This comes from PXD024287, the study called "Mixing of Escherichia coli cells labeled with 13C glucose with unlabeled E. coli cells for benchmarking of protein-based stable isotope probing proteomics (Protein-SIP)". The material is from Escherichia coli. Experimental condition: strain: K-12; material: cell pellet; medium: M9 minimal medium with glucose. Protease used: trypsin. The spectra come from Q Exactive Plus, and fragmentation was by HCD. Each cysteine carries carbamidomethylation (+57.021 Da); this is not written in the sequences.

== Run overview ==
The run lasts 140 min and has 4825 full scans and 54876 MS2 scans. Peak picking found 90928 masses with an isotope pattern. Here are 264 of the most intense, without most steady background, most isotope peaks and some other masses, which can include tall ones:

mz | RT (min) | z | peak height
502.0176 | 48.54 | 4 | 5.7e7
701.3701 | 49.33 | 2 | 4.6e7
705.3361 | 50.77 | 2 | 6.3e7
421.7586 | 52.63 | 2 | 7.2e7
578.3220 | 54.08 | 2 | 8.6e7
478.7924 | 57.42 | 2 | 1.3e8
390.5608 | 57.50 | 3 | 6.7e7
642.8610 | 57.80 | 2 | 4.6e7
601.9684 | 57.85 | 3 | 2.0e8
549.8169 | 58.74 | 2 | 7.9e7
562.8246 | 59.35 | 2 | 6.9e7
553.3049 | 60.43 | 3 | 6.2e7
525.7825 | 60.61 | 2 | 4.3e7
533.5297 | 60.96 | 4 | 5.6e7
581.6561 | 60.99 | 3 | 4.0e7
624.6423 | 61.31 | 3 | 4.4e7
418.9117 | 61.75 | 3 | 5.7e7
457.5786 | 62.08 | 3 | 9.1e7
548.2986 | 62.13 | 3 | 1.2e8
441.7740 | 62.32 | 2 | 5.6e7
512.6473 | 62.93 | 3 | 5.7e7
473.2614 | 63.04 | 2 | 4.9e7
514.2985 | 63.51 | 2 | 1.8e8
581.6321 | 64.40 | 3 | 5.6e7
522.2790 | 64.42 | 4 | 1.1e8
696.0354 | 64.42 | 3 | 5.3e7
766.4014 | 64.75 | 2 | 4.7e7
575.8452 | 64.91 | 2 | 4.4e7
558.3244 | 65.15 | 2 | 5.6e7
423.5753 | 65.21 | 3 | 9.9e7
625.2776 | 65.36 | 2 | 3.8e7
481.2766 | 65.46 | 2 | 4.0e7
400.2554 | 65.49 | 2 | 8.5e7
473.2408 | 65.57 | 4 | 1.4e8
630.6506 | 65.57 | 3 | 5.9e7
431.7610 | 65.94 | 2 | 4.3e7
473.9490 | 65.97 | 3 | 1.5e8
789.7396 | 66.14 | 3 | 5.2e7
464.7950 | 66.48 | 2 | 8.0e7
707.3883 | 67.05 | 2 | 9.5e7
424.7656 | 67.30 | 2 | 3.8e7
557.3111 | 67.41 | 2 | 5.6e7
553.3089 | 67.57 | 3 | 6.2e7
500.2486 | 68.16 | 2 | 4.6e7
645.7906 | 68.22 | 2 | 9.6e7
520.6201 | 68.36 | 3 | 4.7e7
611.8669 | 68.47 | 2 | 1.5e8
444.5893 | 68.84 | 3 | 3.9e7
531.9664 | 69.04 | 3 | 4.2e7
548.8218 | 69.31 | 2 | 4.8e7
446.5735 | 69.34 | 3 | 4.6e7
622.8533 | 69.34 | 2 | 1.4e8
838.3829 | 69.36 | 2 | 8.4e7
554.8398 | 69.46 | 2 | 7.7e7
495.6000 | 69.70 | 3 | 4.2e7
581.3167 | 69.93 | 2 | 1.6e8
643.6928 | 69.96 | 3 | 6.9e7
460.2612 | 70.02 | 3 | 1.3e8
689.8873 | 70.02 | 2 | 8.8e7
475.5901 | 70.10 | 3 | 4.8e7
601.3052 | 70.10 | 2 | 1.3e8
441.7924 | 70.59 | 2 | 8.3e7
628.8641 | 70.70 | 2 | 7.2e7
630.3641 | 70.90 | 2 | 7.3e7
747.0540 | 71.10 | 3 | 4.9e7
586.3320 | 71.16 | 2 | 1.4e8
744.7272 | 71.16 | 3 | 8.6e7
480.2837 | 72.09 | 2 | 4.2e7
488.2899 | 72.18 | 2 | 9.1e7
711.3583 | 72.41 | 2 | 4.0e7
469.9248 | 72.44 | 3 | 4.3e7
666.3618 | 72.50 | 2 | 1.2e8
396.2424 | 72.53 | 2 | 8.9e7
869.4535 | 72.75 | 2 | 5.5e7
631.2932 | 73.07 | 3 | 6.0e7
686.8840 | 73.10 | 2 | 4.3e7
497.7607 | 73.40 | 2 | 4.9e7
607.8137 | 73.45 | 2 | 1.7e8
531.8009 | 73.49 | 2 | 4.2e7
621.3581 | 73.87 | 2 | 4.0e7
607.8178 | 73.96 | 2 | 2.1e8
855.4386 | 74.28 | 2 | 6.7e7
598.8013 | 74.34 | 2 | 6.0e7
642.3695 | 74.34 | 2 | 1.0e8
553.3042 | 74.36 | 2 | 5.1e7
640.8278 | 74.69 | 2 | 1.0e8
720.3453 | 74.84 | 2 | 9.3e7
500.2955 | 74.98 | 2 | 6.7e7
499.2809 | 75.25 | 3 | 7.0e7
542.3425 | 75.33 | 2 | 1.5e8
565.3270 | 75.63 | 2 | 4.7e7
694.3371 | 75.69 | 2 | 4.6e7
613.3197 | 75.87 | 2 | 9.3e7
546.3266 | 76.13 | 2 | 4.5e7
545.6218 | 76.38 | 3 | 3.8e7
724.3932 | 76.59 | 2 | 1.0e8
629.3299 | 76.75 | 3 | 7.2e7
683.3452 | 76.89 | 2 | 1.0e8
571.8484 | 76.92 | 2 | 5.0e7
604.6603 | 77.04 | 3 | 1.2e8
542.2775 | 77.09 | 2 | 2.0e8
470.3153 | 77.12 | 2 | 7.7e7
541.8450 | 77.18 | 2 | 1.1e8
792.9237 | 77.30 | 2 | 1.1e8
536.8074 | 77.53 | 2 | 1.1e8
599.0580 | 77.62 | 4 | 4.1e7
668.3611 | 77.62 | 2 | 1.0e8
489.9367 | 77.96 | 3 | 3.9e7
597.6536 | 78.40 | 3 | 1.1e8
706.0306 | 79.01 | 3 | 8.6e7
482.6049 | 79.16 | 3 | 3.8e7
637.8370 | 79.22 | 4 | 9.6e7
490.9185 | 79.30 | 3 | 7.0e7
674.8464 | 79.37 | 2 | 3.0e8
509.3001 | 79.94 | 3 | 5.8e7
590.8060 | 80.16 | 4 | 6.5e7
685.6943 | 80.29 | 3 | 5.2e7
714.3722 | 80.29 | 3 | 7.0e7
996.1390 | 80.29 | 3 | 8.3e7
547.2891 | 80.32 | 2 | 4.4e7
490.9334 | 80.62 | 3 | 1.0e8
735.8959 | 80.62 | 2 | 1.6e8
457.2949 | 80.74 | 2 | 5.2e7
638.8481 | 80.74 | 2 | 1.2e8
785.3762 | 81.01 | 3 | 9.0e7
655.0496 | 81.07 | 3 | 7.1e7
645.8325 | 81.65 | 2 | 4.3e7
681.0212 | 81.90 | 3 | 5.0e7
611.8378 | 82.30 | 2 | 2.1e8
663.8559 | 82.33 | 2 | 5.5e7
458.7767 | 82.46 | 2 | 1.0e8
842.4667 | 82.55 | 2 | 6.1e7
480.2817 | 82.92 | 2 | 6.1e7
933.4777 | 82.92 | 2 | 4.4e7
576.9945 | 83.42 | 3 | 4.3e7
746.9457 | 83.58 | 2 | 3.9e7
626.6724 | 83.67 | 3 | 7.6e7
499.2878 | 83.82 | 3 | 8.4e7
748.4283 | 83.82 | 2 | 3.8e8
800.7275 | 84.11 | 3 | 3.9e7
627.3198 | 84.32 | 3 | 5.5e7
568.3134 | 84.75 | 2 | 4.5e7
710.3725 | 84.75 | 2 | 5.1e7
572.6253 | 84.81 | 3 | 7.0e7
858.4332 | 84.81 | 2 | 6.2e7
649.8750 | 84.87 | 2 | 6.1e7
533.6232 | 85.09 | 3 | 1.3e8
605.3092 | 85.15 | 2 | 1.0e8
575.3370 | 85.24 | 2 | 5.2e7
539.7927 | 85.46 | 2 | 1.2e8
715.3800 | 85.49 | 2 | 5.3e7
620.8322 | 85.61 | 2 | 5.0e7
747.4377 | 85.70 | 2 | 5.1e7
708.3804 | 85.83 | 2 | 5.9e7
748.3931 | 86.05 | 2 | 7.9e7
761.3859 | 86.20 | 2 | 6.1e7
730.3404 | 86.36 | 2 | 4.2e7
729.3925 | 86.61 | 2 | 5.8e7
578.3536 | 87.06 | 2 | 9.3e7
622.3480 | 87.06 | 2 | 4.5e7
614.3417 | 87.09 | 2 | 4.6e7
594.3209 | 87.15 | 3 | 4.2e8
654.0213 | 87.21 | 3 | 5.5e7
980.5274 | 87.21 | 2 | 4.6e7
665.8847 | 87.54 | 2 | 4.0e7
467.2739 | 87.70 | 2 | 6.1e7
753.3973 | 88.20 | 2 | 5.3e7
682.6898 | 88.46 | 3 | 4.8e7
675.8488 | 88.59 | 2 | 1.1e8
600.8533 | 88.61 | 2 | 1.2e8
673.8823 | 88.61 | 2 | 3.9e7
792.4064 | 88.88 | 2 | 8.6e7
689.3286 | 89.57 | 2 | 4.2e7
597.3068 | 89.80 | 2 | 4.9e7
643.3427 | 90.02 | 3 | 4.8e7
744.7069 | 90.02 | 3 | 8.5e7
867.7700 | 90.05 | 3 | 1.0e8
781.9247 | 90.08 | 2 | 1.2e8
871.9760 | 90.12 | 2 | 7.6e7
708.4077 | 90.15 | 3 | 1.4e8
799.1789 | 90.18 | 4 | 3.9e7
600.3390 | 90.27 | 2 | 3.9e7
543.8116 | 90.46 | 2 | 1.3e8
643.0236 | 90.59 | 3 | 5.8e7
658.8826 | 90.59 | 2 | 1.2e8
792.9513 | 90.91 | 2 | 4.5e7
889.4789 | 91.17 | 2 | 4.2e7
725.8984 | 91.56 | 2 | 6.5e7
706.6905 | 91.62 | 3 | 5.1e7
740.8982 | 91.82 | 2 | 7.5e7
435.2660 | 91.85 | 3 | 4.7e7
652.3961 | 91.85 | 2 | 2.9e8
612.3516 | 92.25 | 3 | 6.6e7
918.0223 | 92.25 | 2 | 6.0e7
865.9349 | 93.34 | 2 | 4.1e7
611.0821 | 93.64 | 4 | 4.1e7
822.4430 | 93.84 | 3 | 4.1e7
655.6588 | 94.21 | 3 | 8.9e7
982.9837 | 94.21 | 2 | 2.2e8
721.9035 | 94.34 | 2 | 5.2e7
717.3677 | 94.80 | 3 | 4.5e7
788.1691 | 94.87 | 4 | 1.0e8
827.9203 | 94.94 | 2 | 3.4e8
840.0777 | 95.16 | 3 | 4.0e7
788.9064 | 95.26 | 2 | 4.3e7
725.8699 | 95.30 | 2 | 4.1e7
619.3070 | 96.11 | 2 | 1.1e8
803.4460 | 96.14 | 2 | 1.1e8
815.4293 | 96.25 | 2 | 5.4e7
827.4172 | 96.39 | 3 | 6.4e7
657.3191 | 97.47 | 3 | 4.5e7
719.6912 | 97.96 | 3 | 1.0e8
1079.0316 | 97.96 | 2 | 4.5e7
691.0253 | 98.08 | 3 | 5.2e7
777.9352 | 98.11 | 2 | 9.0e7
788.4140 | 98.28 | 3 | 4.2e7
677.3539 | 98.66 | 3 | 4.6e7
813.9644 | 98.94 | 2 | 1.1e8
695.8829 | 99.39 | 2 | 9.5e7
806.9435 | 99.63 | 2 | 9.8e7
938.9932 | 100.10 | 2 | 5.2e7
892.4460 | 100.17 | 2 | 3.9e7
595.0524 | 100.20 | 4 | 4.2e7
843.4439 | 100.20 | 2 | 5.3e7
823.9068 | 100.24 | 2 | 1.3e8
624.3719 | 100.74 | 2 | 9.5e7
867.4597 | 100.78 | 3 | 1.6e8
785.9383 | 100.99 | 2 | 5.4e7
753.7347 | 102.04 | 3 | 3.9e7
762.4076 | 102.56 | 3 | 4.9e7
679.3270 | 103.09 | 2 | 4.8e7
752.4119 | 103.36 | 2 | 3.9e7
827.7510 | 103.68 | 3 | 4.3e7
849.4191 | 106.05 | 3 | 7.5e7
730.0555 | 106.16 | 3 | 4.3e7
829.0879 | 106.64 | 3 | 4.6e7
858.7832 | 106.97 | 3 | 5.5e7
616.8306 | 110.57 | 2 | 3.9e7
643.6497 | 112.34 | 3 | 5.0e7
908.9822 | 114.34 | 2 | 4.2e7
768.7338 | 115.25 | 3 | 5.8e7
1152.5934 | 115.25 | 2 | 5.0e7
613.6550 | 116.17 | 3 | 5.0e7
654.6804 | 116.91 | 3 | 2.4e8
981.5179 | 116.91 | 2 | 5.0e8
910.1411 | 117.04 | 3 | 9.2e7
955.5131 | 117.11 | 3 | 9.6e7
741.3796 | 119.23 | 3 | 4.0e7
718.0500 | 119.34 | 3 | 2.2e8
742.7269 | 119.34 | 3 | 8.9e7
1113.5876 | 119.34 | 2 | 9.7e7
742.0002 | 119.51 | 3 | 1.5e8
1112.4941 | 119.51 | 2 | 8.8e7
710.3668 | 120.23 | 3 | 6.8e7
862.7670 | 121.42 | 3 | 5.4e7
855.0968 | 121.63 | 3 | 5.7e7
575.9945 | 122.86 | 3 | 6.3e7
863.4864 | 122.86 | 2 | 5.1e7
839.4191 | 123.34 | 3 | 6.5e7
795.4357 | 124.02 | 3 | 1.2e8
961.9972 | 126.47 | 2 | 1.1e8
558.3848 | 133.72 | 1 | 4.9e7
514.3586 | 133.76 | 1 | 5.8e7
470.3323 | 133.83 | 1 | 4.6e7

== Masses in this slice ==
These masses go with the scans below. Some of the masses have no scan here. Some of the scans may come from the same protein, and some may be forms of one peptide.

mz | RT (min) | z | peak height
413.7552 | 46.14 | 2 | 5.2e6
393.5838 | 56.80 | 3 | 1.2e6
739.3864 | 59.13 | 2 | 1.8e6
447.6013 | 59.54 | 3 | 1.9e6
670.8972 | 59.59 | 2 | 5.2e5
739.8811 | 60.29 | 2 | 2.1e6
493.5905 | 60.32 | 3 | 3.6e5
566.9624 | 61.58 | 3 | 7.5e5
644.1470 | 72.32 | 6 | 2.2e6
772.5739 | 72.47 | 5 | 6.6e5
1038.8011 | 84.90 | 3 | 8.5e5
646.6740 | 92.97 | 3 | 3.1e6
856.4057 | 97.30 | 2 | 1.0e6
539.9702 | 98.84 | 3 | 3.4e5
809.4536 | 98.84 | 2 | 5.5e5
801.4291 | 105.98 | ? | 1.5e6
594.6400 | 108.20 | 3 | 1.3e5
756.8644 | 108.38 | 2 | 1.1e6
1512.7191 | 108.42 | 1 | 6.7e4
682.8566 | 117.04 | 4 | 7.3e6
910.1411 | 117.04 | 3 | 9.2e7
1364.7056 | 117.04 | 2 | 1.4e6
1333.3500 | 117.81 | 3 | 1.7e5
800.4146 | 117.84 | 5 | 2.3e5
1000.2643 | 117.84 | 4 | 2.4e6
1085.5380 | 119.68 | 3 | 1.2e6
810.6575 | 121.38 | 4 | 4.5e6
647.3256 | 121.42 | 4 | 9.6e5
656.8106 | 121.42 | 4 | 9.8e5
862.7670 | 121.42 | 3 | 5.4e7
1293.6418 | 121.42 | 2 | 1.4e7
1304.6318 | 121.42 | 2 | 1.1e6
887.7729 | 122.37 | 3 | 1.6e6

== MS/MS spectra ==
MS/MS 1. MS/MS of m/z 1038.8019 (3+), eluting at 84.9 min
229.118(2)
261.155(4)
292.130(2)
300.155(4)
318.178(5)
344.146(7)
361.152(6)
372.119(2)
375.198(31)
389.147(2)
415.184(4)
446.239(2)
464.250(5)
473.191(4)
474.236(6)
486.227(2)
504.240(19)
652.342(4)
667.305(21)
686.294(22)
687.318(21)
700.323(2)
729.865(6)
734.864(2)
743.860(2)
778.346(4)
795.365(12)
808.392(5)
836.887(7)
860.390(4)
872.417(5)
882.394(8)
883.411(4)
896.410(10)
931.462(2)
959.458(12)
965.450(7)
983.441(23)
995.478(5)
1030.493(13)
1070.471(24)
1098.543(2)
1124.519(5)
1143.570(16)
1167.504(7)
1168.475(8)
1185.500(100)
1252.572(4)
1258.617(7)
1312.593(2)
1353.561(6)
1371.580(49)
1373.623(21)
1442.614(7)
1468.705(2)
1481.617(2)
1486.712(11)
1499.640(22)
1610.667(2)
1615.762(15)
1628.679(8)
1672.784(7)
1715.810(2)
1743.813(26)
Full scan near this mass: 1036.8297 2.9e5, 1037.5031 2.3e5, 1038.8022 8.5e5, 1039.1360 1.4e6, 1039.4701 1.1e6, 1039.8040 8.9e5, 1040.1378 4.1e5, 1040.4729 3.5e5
Candidate: FGSSISGSHVAIDDIEGAWN(deam)SSTQYEGGNK (very high, 99%)
What each peak is: 229.118 = int ID, 261.155 = y2, 292.130 = b3, 300.155 = int AID, 318.178 = y3, 344.146 = int IDD, 361.152 = b4-H2O, 375.198 = y4, 389.147 = int WN(deam)S, 415.184 = int AIDD, 474.236 = b5-H2O, 486.227 = y5-H2O, 504.240 = y5, 667.305 = y6, 686.294 = y12++, 687.318 = b14++, 734.864 = b15-H2O++, 743.860 = b15++, 795.365 = y7, 808.392 = b16++, 836.887 = b17++, 860.390 = b9, 872.417 = b18++, 896.410 = y8, 931.462 = a10, 959.458 = b10, 965.450 = b19++, 983.441 = y9, 1030.493 = b11, 1070.471 = y10, 1143.570 = b12, 1167.504 = y11-H2O, 1168.475 = y11-NH3, 1185.500 = y11, 1258.617 = b13, 1353.561 = y12-H2O, 1371.580 = y12, 1373.623 = b14, 1442.614 = y13, 1468.705 = b15-H2O, 1481.617 = y14-H2O, 1486.712 = b15, 1499.640 = y14, 1610.667 = y15-H2O, 1615.762 = b16, 1628.679 = y15, 1672.784 = b17, 1715.810 = a18, 1743.813 = b18

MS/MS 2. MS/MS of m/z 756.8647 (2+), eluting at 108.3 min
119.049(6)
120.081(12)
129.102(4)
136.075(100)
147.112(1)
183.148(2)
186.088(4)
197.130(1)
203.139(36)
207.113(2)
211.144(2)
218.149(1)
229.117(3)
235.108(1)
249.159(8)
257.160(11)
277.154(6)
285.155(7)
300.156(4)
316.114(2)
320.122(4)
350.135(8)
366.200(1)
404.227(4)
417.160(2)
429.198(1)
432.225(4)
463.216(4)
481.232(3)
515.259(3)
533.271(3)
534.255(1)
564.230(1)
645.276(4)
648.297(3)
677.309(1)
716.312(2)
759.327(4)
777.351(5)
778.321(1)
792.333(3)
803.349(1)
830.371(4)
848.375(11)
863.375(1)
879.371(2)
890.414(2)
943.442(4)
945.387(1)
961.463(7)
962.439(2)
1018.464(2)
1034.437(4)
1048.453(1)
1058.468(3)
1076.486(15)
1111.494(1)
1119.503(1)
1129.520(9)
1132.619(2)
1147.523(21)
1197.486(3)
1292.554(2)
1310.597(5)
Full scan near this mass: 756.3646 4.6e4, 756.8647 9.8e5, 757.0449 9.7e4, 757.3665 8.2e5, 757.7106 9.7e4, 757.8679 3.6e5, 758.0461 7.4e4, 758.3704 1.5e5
Candidate: AGGVFTDEAIDAYIA (very high, 99%)
What each peak is: 120.081 = immonium F, 136.075 = immonium Y, 186.088 = b3, 203.139 = y2, 207.113 = int AY-CO, 229.117 = int ID, 235.108 = int AY, 249.159 = int YI-CO, 257.160 = a4, 277.154 = int YI, 285.155 = b4, 300.156 = int AID, 316.114 = int DEA, 350.135 = int DAY, 366.200 = y3, 404.227 = a5, 417.160 = int TDEA, 429.198 = int DEAI, 432.225 = b5, 463.216 = int VFTD, 515.259 = b6-H2O, 533.271 = b6, 534.255 = y5-H2O, 648.297 = b7, 759.327 = b8-H2O, 830.371 = b9-H2O, 848.375 = b9, 943.442 = b10-H2O, 961.463 = b10, 962.439 = y9-H2O, 1058.468 = b11-H2O, 1076.486 = b11, 1129.520 = b12-H2O, 1147.523 = b12, 1310.597 = b13

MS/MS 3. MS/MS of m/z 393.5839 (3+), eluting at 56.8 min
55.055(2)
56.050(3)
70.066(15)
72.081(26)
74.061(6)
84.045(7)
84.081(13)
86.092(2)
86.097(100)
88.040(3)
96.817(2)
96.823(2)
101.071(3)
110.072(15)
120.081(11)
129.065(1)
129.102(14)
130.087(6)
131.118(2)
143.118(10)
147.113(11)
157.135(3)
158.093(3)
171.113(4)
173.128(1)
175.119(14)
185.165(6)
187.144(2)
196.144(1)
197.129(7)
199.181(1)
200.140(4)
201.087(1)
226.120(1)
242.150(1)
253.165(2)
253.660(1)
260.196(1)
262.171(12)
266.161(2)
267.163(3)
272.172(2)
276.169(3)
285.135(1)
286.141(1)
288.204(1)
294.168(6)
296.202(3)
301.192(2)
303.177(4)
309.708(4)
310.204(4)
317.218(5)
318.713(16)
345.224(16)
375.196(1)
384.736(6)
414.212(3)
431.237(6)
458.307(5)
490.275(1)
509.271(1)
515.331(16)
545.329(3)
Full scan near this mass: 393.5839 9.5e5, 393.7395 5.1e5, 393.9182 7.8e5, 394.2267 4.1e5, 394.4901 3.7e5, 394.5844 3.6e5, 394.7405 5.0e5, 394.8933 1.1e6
Candidate: HKATLLGLGLR (very high, 98%)
What each peak is: 74.061 = immonium T, 84.081 = immonium K-NH3, 86.097 = immonium L/I, 110.072 = immonium H, 143.118 = int LG-CO, 158.093 = y1-NH3, 171.113 = int LG, 175.119 = y1, 200.140 = int KA, 266.161 = b2, 267.163 = b5-H2O++, 276.169 = b5++, 288.204 = y2, 345.224 = y3, 458.307 = y4, 515.331 = y5

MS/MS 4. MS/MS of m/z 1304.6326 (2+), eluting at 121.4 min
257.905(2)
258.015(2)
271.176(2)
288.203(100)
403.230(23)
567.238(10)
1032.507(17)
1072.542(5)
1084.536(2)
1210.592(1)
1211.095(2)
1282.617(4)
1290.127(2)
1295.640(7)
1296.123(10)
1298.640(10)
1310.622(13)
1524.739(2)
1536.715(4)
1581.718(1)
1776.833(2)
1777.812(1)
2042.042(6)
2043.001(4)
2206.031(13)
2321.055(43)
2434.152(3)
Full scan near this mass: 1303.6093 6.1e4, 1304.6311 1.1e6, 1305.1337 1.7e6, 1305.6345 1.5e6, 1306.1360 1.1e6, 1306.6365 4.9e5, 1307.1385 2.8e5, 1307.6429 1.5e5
Candidate: STGIADTVLFGPEPEFFLFDDIR + a sodium ion in place of a proton (+21.982 Da) (site open) (low, 40%) / anything else (low, 60%)
What each peak is: 271.176 = y2-NH3, 288.203 = y2, 403.230 = y3, 567.238 = b6, 1072.542 = y8, 1084.536 = b11, 1210.592 = y21++, 1211.095 = y21++ iso1, 1295.640 = p-H2O++, 1296.123 = p-NH3++, 1298.640 = y10, 1310.622 = b13, 1524.739 = y12, 1536.715 = b15, 2042.042 = y17, 2206.031 = b20, 2321.055 = b21, 2434.152 = b22

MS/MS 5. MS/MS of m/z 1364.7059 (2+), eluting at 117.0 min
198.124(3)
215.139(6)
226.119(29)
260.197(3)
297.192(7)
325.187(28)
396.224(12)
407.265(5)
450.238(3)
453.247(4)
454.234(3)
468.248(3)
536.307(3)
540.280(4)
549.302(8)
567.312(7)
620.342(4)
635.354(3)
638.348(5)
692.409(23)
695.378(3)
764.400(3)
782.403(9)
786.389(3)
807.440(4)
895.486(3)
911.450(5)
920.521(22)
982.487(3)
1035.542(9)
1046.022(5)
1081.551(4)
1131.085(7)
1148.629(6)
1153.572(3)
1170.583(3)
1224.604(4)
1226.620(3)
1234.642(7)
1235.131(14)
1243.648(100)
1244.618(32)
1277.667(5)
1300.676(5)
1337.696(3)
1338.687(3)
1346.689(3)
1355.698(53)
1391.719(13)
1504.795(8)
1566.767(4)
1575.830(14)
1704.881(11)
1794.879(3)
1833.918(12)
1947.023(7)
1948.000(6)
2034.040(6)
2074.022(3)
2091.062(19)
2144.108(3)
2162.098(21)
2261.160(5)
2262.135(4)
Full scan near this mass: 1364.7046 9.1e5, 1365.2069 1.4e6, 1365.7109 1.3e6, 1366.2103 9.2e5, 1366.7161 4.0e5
Candidate: EIPQVAGSLEEALNELDLDREFLK (very high, 99%)
What each peak is: 198.124 = int PQ-CO, 215.139 = a2, 226.119 = int PQ, 260.197 = y2, 325.187 = int PQV, 396.224 = int PQVA, 407.265 = y3, 450.238 = b4-H2O, 453.247 = int PQVAG, 468.248 = b4, 536.307 = y4, 540.280 = int PQVAGS, 549.302 = b5-H2O, 567.312 = b5, 620.342 = b6-H2O, 638.348 = b6, 692.409 = y5, 695.378 = b7, 764.400 = b8-H2O, 782.403 = b8, 807.440 = y6, 895.486 = b9, 920.521 = y7, 1035.542 = y8, 1046.022 = y18++, 1081.551 = y19++, 1131.085 = y20++, 1148.629 = y9, 1153.572 = b11, 1224.604 = b12, 1234.642 = y22-H2O++, 1243.648 = y22++, 1277.667 = y10, 1337.696 = b13, 1355.698 = p-H2O++, 1391.719 = y11, 1504.795 = y12, 1575.830 = y13, 1704.881 = y14, 1833.918 = y15, 1947.023 = y16, 2034.040 = y17, 2074.022 = y18-NH3, 2091.062 = y18, 2144.108 = y19-H2O, 2162.098 = y19, 2261.160 = y20

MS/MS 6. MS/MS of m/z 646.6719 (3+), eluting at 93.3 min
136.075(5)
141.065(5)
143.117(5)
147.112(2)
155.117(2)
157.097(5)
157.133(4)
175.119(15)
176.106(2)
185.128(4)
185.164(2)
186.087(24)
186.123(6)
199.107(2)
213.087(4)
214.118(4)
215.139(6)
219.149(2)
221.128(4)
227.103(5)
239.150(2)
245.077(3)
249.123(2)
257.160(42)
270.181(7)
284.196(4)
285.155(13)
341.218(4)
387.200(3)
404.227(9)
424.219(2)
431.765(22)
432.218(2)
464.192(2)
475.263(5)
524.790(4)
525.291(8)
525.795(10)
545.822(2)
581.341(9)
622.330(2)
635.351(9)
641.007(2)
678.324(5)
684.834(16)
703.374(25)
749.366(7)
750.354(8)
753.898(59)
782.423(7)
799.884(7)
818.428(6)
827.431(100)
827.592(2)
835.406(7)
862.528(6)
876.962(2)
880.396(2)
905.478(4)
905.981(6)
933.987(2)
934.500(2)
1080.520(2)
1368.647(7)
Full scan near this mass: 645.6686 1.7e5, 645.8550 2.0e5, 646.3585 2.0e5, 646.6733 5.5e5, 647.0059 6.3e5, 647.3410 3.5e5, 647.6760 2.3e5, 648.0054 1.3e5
Candidate: AGGVFTDEAIDAYIALRR (very high, 99%)
What each peak is: 136.075 = immonium Y, 157.097 = int GV, 157.133 = int AI-CO, 175.119 = y1, 185.128 = int AI, 186.087 = b3, 214.118 = int GGV, 221.128 = int FT-CO, 245.077 = int DE, 249.123 = int FT, 257.160 = a4, 285.155 = b4, 431.765 = y7++, 545.822 = y9++, 581.341 = y10++, 703.374 = y12++, 753.898 = y13++, 818.428 = y14-H2O++, 827.431 = y14++, 862.528 = y7, 876.962 = y15++, 905.478 = y16++, 905.981 = y16++ iso1, 933.987 = y17++

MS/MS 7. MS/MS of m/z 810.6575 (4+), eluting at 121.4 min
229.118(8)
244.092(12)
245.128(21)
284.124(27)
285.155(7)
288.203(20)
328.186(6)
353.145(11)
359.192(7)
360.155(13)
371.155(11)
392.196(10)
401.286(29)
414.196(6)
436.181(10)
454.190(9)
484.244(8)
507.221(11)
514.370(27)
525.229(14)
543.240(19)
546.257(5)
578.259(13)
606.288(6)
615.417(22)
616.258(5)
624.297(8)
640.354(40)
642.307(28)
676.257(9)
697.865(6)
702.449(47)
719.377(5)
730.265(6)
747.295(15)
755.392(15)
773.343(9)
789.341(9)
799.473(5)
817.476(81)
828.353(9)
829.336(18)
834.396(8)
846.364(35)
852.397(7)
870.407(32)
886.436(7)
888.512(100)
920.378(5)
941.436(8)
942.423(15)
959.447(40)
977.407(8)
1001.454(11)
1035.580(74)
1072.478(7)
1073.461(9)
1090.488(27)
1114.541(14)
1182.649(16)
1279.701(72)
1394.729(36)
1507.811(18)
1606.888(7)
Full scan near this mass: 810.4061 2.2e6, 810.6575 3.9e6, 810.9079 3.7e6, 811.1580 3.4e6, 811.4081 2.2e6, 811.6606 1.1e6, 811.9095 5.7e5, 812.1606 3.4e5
Candidate: GINESDMVLMPDASTAVIDPFFADSTLIIR via the M+1 peak (very high, 99%)
What each peak is: 229.118 = int ID, 244.092 = int NE, 245.128 = int PF, 284.124 = int PDA, 285.155 = b3, 288.203 = y2, 328.186 = int VID, 359.192 = int STAV, 360.155 = int DPF, 371.155 = int PDAS, 392.196 = int PFF, 401.286 = y3, 414.196 = b4, 507.221 = int DPFF, 514.370 = y4, 543.240 = int PDASTA, 578.259 = int PFFAD, 615.417 = y5, 616.258 = b6, 640.354 = y11++, 697.865 = y12++, 702.449 = y6, 730.265 = b7-NH3, 747.295 = b7, 799.473 = y7-H2O, 817.476 = y7, 828.353 = b8-H2O, 829.336 = b8-NH3, 846.364 = b8, 888.512 = y8, 941.436 = b9-H2O, 942.423 = b9-NH3, 959.447 = b9, 1035.580 = y9, 1072.478 = b10-H2O, 1073.461 = b10-NH3, 1090.488 = b10, 1182.649 = y10, 1279.701 = y11, 1394.729 = y12, 1507.811 = y13, 1606.888 = y14

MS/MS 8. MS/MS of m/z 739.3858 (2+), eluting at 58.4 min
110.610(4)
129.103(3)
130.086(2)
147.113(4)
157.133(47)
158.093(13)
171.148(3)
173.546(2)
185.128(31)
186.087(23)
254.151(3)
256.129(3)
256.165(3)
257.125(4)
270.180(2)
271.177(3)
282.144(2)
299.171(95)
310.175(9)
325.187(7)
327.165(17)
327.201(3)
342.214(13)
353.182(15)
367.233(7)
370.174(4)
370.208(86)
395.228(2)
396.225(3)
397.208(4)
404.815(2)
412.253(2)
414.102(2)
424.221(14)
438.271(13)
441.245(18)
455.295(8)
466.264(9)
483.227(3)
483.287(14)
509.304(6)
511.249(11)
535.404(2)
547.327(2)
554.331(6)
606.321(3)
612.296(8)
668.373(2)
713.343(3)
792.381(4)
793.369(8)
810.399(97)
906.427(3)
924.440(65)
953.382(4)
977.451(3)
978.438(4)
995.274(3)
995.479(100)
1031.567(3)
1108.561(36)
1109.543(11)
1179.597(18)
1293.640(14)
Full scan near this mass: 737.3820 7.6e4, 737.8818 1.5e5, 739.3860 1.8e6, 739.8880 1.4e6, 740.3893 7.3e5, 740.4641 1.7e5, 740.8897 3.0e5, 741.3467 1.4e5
Candidate: AINALANPTTNSYK (very high, 99%)
What each peak is: 129.103 = y1-H2O, 130.086 = y1-NH3, 147.113 = y1, 157.133 = a2, 158.093 = int NA-CO, 185.128 = b2, 186.087 = int NA, 256.165 = int ALA, 271.177 = a3, 282.144 = b3-NH3, 299.171 = b3, 310.175 = y2, 342.214 = a4, 353.182 = b4-NH3, 370.208 = b4, 396.225 = int LANP, 397.208 = y3, 412.253 = int INAL, 455.295 = a5, 466.264 = b5-NH3, 483.287 = b5, 511.249 = y4, 554.331 = b6, 612.296 = y5, 668.373 = b7, 713.343 = y6, 792.381 = y7-H2O, 793.369 = y7-NH3, 810.399 = y7, 906.427 = y8-H2O, 924.440 = y8, 995.479 = y9, 1108.561 = y10, 1179.597 = y11, 1293.640 = y12

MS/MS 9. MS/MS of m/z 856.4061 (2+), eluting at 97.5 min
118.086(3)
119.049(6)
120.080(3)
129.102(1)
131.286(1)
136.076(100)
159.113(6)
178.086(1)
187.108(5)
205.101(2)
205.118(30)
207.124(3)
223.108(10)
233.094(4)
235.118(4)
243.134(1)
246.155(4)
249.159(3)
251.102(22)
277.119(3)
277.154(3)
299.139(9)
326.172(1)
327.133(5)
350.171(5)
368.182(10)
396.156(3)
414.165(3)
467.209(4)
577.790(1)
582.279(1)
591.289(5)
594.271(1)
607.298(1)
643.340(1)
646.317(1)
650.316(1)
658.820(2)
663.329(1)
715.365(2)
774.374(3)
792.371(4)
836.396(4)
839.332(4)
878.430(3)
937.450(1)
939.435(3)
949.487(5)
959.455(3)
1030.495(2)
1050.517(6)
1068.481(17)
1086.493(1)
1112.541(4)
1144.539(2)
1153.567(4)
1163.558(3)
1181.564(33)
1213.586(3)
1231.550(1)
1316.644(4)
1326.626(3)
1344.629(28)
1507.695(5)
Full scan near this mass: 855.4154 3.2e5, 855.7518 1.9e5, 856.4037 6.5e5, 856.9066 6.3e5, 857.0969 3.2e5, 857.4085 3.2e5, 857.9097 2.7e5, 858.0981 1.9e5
Candidate: MTPHPVEFELYYSV (very high, 99%)
What each peak is: 118.086 = y1, 120.080 = immonium F, 136.076 = immonium Y, 187.108 = y2-H2O, 205.101 = a2, 205.118 = y2, 207.124 = int PH-CO, 223.108 = int YS-CO, 233.094 = b2, 235.118 = int PH, 243.134 = int EL, 249.159 = int LY-CO, 251.102 = int YS, 277.119 = int EF, 277.154 = int LY, 299.139 = int YY-CO, 326.172 = int PVE, 327.133 = int YY, 350.171 = y3-H2O, 368.182 = y3, 396.156 = int YYS-H2O, 414.165 = int YYS, 467.209 = b4, 582.279 = b10-H2O++, 591.289 = b10++, 663.329 = b6, 715.365 = int PVEFEL, 792.371 = b7, 939.435 = b8, 1068.481 = b9, 1153.567 = a10, 1163.558 = b10-H2O, 1181.564 = b10, 1326.626 = b11-H2O, 1344.629 = b11, 1507.695 = b12

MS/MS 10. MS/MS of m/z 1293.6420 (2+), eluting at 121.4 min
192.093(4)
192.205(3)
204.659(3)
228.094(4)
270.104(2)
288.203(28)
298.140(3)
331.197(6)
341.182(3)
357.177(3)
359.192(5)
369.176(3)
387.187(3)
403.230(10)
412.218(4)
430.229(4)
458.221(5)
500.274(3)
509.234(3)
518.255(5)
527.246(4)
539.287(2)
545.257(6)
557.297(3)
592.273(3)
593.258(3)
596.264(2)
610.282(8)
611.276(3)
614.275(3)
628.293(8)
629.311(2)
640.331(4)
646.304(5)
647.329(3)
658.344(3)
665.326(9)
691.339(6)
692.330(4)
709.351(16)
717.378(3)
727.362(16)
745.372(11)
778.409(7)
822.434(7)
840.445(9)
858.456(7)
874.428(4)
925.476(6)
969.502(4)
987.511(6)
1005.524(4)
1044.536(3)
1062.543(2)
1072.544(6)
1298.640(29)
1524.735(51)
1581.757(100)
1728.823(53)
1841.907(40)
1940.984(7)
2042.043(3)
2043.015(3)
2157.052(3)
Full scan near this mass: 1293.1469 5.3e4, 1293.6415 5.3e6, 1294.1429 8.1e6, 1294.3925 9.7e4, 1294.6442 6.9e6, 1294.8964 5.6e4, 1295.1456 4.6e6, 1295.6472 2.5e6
Candidate: STGIADTVLFGPEPEFFLFDDIR (very high, 99%)
What each peak is: 288.203 = y2, 331.197 = a4, 341.182 = b4-H2O, 357.177 = int GIAD, 359.192 = b4, 387.187 = int ADTV, 403.230 = y3, 412.218 = b5-H2O, 430.229 = b5, 518.255 = y4, 527.246 = b6-H2O, 545.257 = b6, 628.293 = b7-H2O, 646.304 = b7, 665.326 = y5, 717.378 = a8, 727.362 = b8-H2O, 745.372 = b8, 778.409 = y6, 840.445 = b9-H2O, 858.456 = b9, 925.476 = y7, 987.511 = b10-H2O, 1005.524 = b10, 1044.536 = b11-H2O, 1062.543 = b11, 1072.544 = y8, 1298.640 = y10, 1524.735 = y12, 1581.757 = y13, 1728.823 = y14, 1841.907 = y15, 1940.984 = y16, 2157.052 = y18

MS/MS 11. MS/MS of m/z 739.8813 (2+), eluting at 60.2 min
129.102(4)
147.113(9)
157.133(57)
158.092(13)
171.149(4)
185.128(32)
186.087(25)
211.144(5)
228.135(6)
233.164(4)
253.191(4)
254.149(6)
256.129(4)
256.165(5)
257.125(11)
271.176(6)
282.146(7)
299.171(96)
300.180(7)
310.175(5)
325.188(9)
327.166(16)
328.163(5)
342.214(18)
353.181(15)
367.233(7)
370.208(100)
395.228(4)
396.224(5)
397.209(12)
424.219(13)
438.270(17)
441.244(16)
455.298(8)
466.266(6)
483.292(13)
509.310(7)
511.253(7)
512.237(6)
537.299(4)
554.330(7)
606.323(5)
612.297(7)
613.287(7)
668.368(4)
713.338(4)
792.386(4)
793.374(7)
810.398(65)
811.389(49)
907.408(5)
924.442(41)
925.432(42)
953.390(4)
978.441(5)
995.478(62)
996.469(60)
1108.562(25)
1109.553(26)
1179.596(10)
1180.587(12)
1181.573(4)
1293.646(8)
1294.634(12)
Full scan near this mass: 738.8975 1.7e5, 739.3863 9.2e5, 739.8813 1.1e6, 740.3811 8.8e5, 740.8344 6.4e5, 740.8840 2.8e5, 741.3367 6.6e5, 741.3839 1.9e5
Candidate: AINALANPTTNSYK via the M+1 peak (high, 85%) / anything else (very low, 15%)
What each peak is: 129.102 = y1-H2O, 147.113 = y1, 157.133 = a2, 158.092 = int NA-CO, 185.128 = b2, 186.087 = int NA, 228.135 = int IN, 256.165 = int ALA, 271.176 = a3, 282.146 = b3-NH3, 299.171 = b3, 310.175 = y2, 342.214 = a4, 353.181 = b4-NH3, 370.208 = b4, 396.224 = int LANP, 397.209 = y3, 455.298 = a5, 466.266 = b5-NH3, 483.292 = b5, 511.253 = y4, 537.299 = b6-NH3, 554.330 = b6, 612.297 = y5, 668.368 = b7, 792.386 = y7-H2O, 793.374 = y7-NH3, 810.398 = y7, 907.408 = y8-NH3, 924.442 = y8, 995.478 = y9, 1108.562 = y10, 1179.596 = y11, 1293.646 = y12

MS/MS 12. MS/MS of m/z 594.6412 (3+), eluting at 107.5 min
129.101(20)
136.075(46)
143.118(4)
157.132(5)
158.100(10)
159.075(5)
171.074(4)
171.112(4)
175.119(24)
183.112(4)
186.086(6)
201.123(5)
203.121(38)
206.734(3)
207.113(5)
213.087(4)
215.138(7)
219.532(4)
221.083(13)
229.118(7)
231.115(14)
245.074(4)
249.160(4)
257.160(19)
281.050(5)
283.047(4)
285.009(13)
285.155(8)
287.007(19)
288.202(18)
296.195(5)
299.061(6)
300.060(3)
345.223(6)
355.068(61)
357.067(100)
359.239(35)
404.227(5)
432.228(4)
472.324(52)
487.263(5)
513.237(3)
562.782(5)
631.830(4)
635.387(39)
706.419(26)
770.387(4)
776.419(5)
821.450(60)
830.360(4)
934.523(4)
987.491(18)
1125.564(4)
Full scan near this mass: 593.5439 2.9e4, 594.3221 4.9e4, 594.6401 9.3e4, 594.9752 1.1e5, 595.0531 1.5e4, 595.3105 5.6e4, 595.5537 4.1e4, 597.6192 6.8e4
Relative to scan 6, the neutral mass is about 156.09 Da lighter. Shared peaks include that scan's b3, b4 and y1. Shifted by that mass: scan 6's y7 to 706.419 (y6 here).
Candidate: AGGVFTDEAIDAYIALR (very high, 99%)
What each peak is: 136.075 = immonium Y, 175.119 = y1, 186.086 = b3, 201.123 = int ID-CO, 229.118 = int ID, 245.074 = int DE, 257.160 = a4, 285.155 = b4, 288.202 = y2, 359.239 = y3, 404.227 = a5, 432.228 = b5, 472.324 = y4, 635.387 = y5, 706.419 = y6, 821.450 = y7, 830.360 = b9-H2O

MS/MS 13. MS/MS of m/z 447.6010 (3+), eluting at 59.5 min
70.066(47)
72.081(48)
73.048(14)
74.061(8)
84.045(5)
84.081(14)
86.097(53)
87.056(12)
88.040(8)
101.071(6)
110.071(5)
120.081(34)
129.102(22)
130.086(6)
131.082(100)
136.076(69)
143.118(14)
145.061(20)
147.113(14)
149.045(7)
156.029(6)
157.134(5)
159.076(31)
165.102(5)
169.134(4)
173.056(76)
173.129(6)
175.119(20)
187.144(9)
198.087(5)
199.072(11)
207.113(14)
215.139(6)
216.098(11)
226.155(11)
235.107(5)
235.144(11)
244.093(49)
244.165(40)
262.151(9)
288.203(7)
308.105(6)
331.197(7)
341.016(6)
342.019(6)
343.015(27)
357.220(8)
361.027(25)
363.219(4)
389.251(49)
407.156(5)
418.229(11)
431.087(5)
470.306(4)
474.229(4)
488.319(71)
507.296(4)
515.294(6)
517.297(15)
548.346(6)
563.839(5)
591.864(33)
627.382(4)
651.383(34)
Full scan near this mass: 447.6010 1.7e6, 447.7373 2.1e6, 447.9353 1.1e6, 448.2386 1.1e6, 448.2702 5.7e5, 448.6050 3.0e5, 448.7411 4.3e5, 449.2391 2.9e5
Candidate: SASIRIPVVSSPK (very high, 99%)
What each peak is: 70.066 = immonium P, 72.081 = immonium V, 74.061 = y1++, 84.081 = immonium K-NH3, 86.097 = immonium L/I, 129.102 = y1-H2O, 130.086 = y1-NH3, 131.082 = a2, 147.113 = y1, 159.076 = b2, 226.155 = y2-H2O, 244.165 = y2, 331.197 = y3, 363.219 = b7++, 418.229 = y4, 470.306 = int SIRI, 515.294 = b5, 517.297 = y5, 548.346 = y10++, 591.864 = y11++, 627.382 = y12++
Probably mixed in: DGAYVTLR (2+), giving 173.056 = b2, 175.119 = y1, 244.093 = b3, 288.203 = y2, 389.251 = y3, 407.156 = b4, 488.319 = y4, 651.383 = y5

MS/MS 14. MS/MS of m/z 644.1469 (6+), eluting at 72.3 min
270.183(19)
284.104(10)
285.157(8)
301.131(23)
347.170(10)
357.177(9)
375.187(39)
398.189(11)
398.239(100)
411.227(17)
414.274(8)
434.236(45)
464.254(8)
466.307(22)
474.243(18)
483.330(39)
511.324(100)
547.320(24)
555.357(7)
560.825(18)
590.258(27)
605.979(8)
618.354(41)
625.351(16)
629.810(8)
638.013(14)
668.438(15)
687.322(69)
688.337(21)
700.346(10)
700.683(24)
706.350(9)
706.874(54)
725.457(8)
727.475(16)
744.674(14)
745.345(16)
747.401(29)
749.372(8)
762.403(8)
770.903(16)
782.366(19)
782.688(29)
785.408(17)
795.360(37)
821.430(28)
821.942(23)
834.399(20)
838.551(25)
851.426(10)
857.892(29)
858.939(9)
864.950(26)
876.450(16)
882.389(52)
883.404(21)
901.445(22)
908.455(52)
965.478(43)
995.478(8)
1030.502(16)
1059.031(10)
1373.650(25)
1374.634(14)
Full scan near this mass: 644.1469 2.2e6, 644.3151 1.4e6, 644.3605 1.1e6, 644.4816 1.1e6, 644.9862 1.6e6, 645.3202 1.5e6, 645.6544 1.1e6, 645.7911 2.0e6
Candidate: FGSSISGSHVAIDDIEGAWNSSTQYEGGNKGHRPAVK via the M+1 peak (high, 90%)
What each peak is: 375.187 = int SSIS, 414.274 = y4, 474.243 = b5-H2O, 560.825 = y11++, 605.979 = y17+++, 625.351 = y12++, 629.810 = b13++, 687.322 = b14++, 706.874 = y13++, 762.403 = y14-NH3++, 770.903 = y14++, 821.430 = y15++, 864.950 = y16++, 908.455 = y17++, 965.478 = y18++, 1030.502 = b11, 1373.650 = b14

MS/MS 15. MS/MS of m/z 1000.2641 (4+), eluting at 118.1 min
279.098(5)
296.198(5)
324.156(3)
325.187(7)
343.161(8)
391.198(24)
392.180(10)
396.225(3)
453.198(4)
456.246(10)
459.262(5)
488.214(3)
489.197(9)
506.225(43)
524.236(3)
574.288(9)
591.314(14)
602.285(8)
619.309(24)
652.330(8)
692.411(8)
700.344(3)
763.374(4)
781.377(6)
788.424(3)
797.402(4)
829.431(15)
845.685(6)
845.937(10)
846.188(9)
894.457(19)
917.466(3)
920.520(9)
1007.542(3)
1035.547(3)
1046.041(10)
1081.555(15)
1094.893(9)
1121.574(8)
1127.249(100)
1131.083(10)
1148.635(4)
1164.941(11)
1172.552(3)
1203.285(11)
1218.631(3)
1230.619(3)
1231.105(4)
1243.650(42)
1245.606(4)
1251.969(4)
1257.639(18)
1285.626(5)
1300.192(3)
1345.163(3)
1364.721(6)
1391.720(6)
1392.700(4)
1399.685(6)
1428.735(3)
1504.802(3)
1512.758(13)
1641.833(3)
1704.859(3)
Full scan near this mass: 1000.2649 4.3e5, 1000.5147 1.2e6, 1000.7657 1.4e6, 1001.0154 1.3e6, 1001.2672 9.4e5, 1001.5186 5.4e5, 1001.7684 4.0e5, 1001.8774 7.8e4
Compared with scan 5, the neutral mass is about 1269.63 Da heavier. Shared peaks include that scan's y8, y9, y11, y12, y18++, y19++, y20++ and y22++.
Candidate: NLYDLPPEEAKEIPQVAGSLEEALNELDLDREFLK (very high, 99%)
What each peak is: 279.098 = int YD, 324.156 = int PPE, 325.187 = int PQV, 391.198 = b3, 392.180 = int LYD, 396.225 = int PQVA, 453.198 = int PPEE, 488.214 = b4-H2O, 489.197 = b4-NH3, 506.225 = b4, 524.236 = int PPEEA, 591.314 = a5, 602.285 = b5-NH3, 619.309 = b5, 652.330 = int PPEEAK, 692.411 = y5, 700.344 = b12++, 788.424 = y13++, 829.431 = y22+++, 917.466 = y15++, 920.520 = y7, 1035.547 = y8, 1046.041 = y18++, 1081.555 = y19++, 1094.893 = y29+++, 1127.249 = y30+++, 1131.083 = y20++, 1148.635 = y9, 1164.941 = y31+++, 1203.285 = y32+++, 1243.650 = y22++, 1257.639 = y33+++, 1300.192 = y23++, 1364.721 = y24++, 1391.720 = y11, 1399.685 = b12, 1504.802 = y12, 1512.758 = b13, 1641.833 = y29++

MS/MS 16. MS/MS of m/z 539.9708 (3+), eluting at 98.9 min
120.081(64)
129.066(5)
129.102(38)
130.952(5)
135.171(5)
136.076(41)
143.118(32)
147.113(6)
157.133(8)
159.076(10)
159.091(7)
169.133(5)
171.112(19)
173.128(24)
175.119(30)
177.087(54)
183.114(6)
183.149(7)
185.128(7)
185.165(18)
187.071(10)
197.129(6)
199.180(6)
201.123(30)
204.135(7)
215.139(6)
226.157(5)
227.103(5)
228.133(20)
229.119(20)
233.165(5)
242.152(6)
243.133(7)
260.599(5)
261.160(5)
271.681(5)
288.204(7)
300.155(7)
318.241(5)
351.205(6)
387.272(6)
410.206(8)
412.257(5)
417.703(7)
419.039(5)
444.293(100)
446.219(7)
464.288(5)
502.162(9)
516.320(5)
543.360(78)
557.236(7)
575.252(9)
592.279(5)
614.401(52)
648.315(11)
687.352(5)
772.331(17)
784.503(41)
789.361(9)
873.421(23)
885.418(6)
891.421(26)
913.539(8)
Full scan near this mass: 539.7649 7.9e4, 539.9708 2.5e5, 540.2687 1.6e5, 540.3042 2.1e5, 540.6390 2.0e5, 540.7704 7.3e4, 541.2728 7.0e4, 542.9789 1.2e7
Candidate: QQSFTIEGLAVGVIR (very high, 99%)
What each peak is: 120.081 = immonium F, 143.118 = int GL-CO, 157.133 = int LA-CO, 159.076 = int EG-CO, 171.112 = int GL, 175.119 = y1, 185.128 = int LA, 187.071 = int EG, 197.129 = int TI-H2O, 215.139 = int TI, 228.133 = int AVG, 242.152 = int GLA, 243.133 = int IE, 288.204 = y2, 300.155 = int IEG, 387.272 = y3, 444.293 = y4, 543.360 = y5, 575.252 = b5-NH3, 592.279 = b5, 614.401 = y6, 687.352 = b6-H2O, 784.503 = y8, 873.421 = b8-H2O, 891.421 = b8, 913.539 = y9

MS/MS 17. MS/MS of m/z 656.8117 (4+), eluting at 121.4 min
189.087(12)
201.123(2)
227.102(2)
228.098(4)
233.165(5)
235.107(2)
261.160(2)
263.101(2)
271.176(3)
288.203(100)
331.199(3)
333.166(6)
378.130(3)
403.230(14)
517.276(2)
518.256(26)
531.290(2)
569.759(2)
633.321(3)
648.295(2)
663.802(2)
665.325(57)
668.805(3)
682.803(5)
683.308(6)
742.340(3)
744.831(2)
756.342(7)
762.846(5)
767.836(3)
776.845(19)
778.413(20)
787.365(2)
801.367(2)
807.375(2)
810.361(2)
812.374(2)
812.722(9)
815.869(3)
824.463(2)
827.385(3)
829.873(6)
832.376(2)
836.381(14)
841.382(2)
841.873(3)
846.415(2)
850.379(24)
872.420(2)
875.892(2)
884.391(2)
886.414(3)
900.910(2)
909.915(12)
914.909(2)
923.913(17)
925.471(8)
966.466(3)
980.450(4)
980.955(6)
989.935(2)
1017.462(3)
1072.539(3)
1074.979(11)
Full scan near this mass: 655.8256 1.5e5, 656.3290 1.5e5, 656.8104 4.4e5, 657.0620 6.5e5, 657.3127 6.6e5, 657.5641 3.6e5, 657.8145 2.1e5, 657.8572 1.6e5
Candidate: STGIADTVLFGPEPEFFLFDDIR + a calcium ion in place of two protons (+37.947 Da) (site open) (low, 40%) / anything else (low, 60%)
What each peak is: 189.087 = b2, 201.123 = int TV, 227.102 = int PE, 228.098 = b3-H2O, 233.165 = int LF-CO, 235.107 = int FD-CO, 261.160 = int LF, 263.101 = int FD, 271.176 = y2-NH3, 288.203 = y2, 333.166 = y5++, 378.130 = int FDD, 403.230 = y3, 518.256 = y4, 648.295 = y5-NH3, 665.325 = y5, 778.413 = y6, 810.361 = y13++, 925.471 = y7, 980.955 = y16-H2O++, 1072.539 = y8

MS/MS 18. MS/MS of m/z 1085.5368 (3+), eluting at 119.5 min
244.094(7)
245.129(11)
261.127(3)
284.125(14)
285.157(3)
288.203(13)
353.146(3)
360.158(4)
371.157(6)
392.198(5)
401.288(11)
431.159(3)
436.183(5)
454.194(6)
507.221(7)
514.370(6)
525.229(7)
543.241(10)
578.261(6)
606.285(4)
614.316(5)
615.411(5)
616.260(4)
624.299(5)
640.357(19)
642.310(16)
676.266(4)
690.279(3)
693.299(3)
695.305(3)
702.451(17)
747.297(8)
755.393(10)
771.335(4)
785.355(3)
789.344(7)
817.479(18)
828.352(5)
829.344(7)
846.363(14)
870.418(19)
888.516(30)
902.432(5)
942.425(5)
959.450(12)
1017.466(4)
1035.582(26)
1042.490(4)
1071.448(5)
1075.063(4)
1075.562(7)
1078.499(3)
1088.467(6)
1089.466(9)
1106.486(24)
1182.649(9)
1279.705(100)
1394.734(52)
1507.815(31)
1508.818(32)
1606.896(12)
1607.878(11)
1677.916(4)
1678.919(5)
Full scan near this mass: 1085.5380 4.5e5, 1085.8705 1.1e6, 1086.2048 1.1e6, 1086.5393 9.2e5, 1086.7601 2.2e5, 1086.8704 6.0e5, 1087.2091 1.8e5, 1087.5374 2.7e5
Candidate: GINESDMVLM(ox)PDASTAVIDPFFADSTLIIR (very high, 99%)
What each peak is: 244.094 = int NE, 245.129 = int PF, 261.127 = int LM(ox), 284.125 = int PDA, 285.157 = b3, 288.203 = y2, 360.158 = int DPF, 371.157 = int PDAS, 392.198 = int PFF, 401.288 = y3, 431.159 = int M(ox)PDA, 507.221 = int DPFF, 514.370 = y4, 543.241 = int PDASTA, 578.261 = int PFFAD, 616.260 = b6, 640.357 = y11++, 702.451 = y6, 747.297 = b7, 817.479 = y7, 828.352 = b8-H2O, 829.344 = b8-NH3, 846.363 = b8, 888.516 = y8, 942.425 = b9-NH3, 959.450 = b9, 1035.582 = y9, 1042.490 = b10-CH4SO, 1075.063 = y20++, 1075.562 = y20++ iso1, 1088.467 = b10-H2O, 1089.466 = b10-NH3, 1106.486 = b10, 1182.649 = y10, 1279.705 = y11, 1394.734 = y12, 1507.815 = y13, 1508.818 = y13 iso1, 1606.896 = y14, 1677.916 = y15, 1678.919 = y15 iso1

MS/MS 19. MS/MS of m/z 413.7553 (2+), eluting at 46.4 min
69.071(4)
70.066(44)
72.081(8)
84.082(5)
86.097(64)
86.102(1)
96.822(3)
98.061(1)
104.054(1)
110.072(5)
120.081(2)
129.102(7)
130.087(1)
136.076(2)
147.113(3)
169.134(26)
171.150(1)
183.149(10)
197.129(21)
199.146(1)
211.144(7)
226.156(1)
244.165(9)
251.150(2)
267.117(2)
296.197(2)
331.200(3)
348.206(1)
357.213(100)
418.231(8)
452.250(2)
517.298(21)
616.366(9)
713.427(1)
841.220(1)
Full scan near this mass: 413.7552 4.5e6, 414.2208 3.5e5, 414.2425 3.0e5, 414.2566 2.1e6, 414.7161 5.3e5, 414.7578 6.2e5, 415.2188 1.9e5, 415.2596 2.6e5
Against scan 13, the neutral mass is about 514.29 Da lighter. The peaks in common include that scan's y1, y2, y3, y4 and y5.
Candidate: IPVVSSPK (very high, 99%)
What each peak is: 70.066 = immonium P, 72.081 = immonium V, 84.082 = immonium K-NH3, 86.097 = immonium L/I, 129.102 = y1-H2O, 130.087 = y1-NH3, 147.113 = y1, 169.134 = int PV-CO, 183.149 = a2, 197.129 = int PV, 211.144 = b2, 226.156 = y2-H2O, 244.165 = y2, 296.197 = int PVV, 331.200 = y3, 348.206 = y7-H2O++, 357.213 = y7++, 418.231 = y4, 517.298 = y5, 616.366 = y6

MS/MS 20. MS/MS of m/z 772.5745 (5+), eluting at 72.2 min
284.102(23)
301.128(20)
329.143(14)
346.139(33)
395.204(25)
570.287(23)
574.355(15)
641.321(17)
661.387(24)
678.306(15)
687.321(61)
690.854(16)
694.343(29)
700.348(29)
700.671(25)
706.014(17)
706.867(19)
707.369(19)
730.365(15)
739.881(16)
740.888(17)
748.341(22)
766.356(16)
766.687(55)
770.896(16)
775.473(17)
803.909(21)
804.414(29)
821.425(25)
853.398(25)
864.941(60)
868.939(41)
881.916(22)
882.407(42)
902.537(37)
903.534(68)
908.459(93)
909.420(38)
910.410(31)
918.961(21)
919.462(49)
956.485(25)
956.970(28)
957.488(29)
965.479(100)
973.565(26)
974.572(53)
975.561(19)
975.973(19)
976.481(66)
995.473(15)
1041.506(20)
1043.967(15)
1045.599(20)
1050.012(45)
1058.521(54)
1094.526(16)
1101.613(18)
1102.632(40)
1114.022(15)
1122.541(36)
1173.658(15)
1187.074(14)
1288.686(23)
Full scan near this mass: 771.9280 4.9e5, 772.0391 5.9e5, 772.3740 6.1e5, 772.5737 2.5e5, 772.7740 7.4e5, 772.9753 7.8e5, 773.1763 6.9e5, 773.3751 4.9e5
Candidate: FGSSISGSHVAIDDIEGAWNSSTQYEGGNKGHRPAVK (high, 90%)
What each peak is: 395.204 = int SHVA, 678.306 = b14-H2O++, 687.321 = b14++, 706.014 = y19+++, 706.867 = y13++, 707.369 = y13++ iso1, 770.896 = y14++, 821.425 = y15++, 864.941 = y16++, 908.459 = y17++, 956.485 = y18-H2O++, 956.970 = y18-NH3++, 965.479 = y18++, 1050.012 = y19-NH3++, 1058.521 = y19++, 1114.022 = y21-NH3++, 1122.541 = y21++, 1187.074 = y22++

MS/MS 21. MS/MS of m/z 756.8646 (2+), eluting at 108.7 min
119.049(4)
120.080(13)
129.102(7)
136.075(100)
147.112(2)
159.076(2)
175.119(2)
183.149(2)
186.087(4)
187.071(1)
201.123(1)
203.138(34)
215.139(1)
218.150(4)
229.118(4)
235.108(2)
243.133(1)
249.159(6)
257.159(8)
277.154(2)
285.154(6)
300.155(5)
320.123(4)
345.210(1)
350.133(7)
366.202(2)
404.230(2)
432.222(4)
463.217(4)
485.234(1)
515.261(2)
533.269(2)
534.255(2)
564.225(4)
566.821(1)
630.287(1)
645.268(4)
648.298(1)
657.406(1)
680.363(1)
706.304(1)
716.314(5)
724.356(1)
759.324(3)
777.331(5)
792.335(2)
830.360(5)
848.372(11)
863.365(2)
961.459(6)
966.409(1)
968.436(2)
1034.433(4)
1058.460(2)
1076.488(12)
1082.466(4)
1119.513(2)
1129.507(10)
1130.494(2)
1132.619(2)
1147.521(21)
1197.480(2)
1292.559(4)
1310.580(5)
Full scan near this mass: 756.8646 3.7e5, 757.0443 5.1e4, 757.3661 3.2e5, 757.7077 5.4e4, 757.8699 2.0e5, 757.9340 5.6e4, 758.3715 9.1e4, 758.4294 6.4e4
Same precursor as scan 2 and at about the same time. Recurring here: scan 2's b7, b9, b10, b11, b12, b13, y2 and y3.
Candidate: AGGVFTDEAIDAYIA (very high, 99%)
What each peak is: 120.080 = immonium F, 136.075 = immonium Y, 159.076 = int DA-CO, 186.087 = b3, 187.071 = int DA, 201.123 = int ID-CO, 203.138 = y2, 229.118 = int ID, 235.108 = int AY, 249.159 = int YI-CO, 257.159 = a4, 277.154 = int YI, 285.154 = b4, 300.155 = int AID, 350.133 = int DAY, 366.202 = y3, 404.230 = a5, 432.222 = b5, 463.217 = int VFTD, 515.261 = b6-H2O, 533.269 = b6, 534.255 = y5-H2O, 630.287 = b7-H2O, 648.298 = b7, 759.324 = b8-H2O, 777.331 = b8, 830.360 = b9-H2O, 848.372 = b9, 961.459 = b10, 1058.460 = b11-H2O, 1076.488 = b11, 1129.507 = b12-H2O, 1147.521 = b12, 1292.559 = b13-H2O, 1310.580 = b13

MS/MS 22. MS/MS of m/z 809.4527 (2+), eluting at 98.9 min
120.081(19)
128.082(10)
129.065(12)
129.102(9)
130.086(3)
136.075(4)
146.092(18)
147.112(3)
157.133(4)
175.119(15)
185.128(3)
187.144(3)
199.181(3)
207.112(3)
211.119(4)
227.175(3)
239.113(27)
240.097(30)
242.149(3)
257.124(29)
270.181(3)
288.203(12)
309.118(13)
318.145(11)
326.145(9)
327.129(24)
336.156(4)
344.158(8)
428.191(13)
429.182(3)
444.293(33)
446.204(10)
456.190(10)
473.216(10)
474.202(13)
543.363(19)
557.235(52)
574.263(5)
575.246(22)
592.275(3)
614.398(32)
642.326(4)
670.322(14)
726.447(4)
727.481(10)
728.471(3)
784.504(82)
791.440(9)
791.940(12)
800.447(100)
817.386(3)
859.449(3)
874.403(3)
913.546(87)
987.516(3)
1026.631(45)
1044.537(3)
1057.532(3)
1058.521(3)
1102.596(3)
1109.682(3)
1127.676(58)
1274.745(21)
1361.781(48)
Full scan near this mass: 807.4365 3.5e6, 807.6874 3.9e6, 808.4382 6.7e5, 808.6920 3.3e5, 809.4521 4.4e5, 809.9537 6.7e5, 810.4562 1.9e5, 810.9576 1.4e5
Same neutral mass as scan 16, at another charge and at about the same time. The peaks in common include scan 16's b5, y1, y2, y4, y5, y6, y8 and y9.
Candidate: QQSFTIEGLAVGVIR (very high, 99%)
What each peak is: 120.081 = immonium F, 157.133 = int LA-CO, 175.119 = y1, 185.128 = int LA, 239.113 = b2-H2O, 240.097 = b2-NH3, 242.149 = int GLA, 257.124 = b2, 270.181 = int GVI, 288.203 = y2, 318.145 = int SFT-H2O, 326.145 = b3-H2O, 327.129 = b3-NH3, 336.156 = int SFT, 344.158 = b3, 444.293 = y4, 473.216 = b4-H2O, 474.202 = b4-NH3, 543.363 = y5, 574.263 = b5-H2O, 575.246 = b5-NH3, 592.275 = b5, 614.398 = y6, 727.481 = y7, 784.504 = y8, 800.447 = p-H2O++, 913.546 = y9, 1026.631 = y10, 1057.532 = b10-H2O, 1058.521 = b10-NH3, 1127.676 = y11, 1274.745 = y12, 1361.781 = y13

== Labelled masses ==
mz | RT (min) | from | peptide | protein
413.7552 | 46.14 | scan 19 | IPVVSSPK | glnA
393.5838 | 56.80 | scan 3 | HKATLLGLGLR | rpmD
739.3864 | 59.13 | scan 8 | AINALANPTTNSYK | glnA
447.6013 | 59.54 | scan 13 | SASIRIPVVSSPK | glnA
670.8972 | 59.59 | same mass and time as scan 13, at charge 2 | SASIRIPVVSSPK | glnA
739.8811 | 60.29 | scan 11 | AINALANPTTNSYK via the M+1 peak | glnA
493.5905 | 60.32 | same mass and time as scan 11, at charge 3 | AINALANPTTNSYK via the M+1 peak | glnA
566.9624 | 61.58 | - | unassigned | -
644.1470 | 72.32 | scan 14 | FGSSISGSHVAIDDIEGAWNSSTQYEGGNKGHRPAVK via the M+1 peak | glnA
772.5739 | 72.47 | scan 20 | FGSSISGSHVAIDDIEGAWNSSTQYEGGNKGHRPAVK | glnA
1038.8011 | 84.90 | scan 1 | FGSSISGSHVAIDDIEGAWN(deam)SSTQYEGGNK | glnA
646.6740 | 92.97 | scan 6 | AGGVFTDEAIDAYIALRR | glnA
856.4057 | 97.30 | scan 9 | MTPHPVEFELYYSV | glnA
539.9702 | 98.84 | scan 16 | QQSFTIEGLAVGVIR | lexA
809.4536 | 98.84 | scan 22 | QQSFTIEGLAVGVIR | lexA
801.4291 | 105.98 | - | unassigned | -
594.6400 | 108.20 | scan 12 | AGGVFTDEAIDAYIALR | glnA
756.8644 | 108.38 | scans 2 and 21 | AGGVFTDEAIDAYIA | glnA
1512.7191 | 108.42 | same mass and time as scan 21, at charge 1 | AGGVFTDEAIDAYIA | glnA
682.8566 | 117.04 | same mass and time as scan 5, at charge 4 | EIPQVAGSLEEALNELDLDREFLK | glnA
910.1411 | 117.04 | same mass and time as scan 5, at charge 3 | EIPQVAGSLEEALNELDLDREFLK | glnA
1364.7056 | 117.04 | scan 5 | EIPQVAGSLEEALNELDLDREFLK | glnA
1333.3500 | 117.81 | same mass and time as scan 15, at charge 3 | NLYDLPPEEAKEIPQVAGSLEEALNELDLDREFLK | glnA
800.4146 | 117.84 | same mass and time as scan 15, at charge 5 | NLYDLPPEEAKEIPQVAGSLEEALNELDLDREFLK | glnA
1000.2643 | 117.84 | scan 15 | NLYDLPPEEAKEIPQVAGSLEEALNELDLDREFLK | glnA
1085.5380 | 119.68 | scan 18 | GINESDMVLM(ox)PDASTAVIDPFFADSTLIIR | glnA
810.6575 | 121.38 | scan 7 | GINESDMVLMPDASTAVIDPFFADSTLIIR via the M+1 peak | glnA
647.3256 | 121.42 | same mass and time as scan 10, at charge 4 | STGIADTVLFGPEPEFFLFDDIR | glnA
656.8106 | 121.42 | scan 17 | STGIADTVLFGPEPEFFLFDDIR + a calcium ion in place of two protons (+37.947 Da) (site open) (only a guess) | glnA, if the peptide is right
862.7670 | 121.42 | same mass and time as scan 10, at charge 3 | STGIADTVLFGPEPEFFLFDDIR | glnA
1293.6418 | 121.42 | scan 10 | STGIADTVLFGPEPEFFLFDDIR | glnA
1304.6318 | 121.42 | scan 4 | STGIADTVLFGPEPEFFLFDDIR + a sodium ion in place of a proton (+21.982 Da) (site open) (only a guess) | glnA, if the peptide is right
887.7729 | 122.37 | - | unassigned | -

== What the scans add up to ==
- Scans 1, 2, 5, 6, 7, 8, 9, 10, 11, 12, 13, 14, 15, 18, 19, 20 and 21: 13 peptides of Glutamine synthetase (glnA, P0A9C7). These scans cover residues 60-89, 118-177, 308-321, 341-353, 396-448 and 456-469 of its 469 residues. Scans 4 and 17 may belong here too.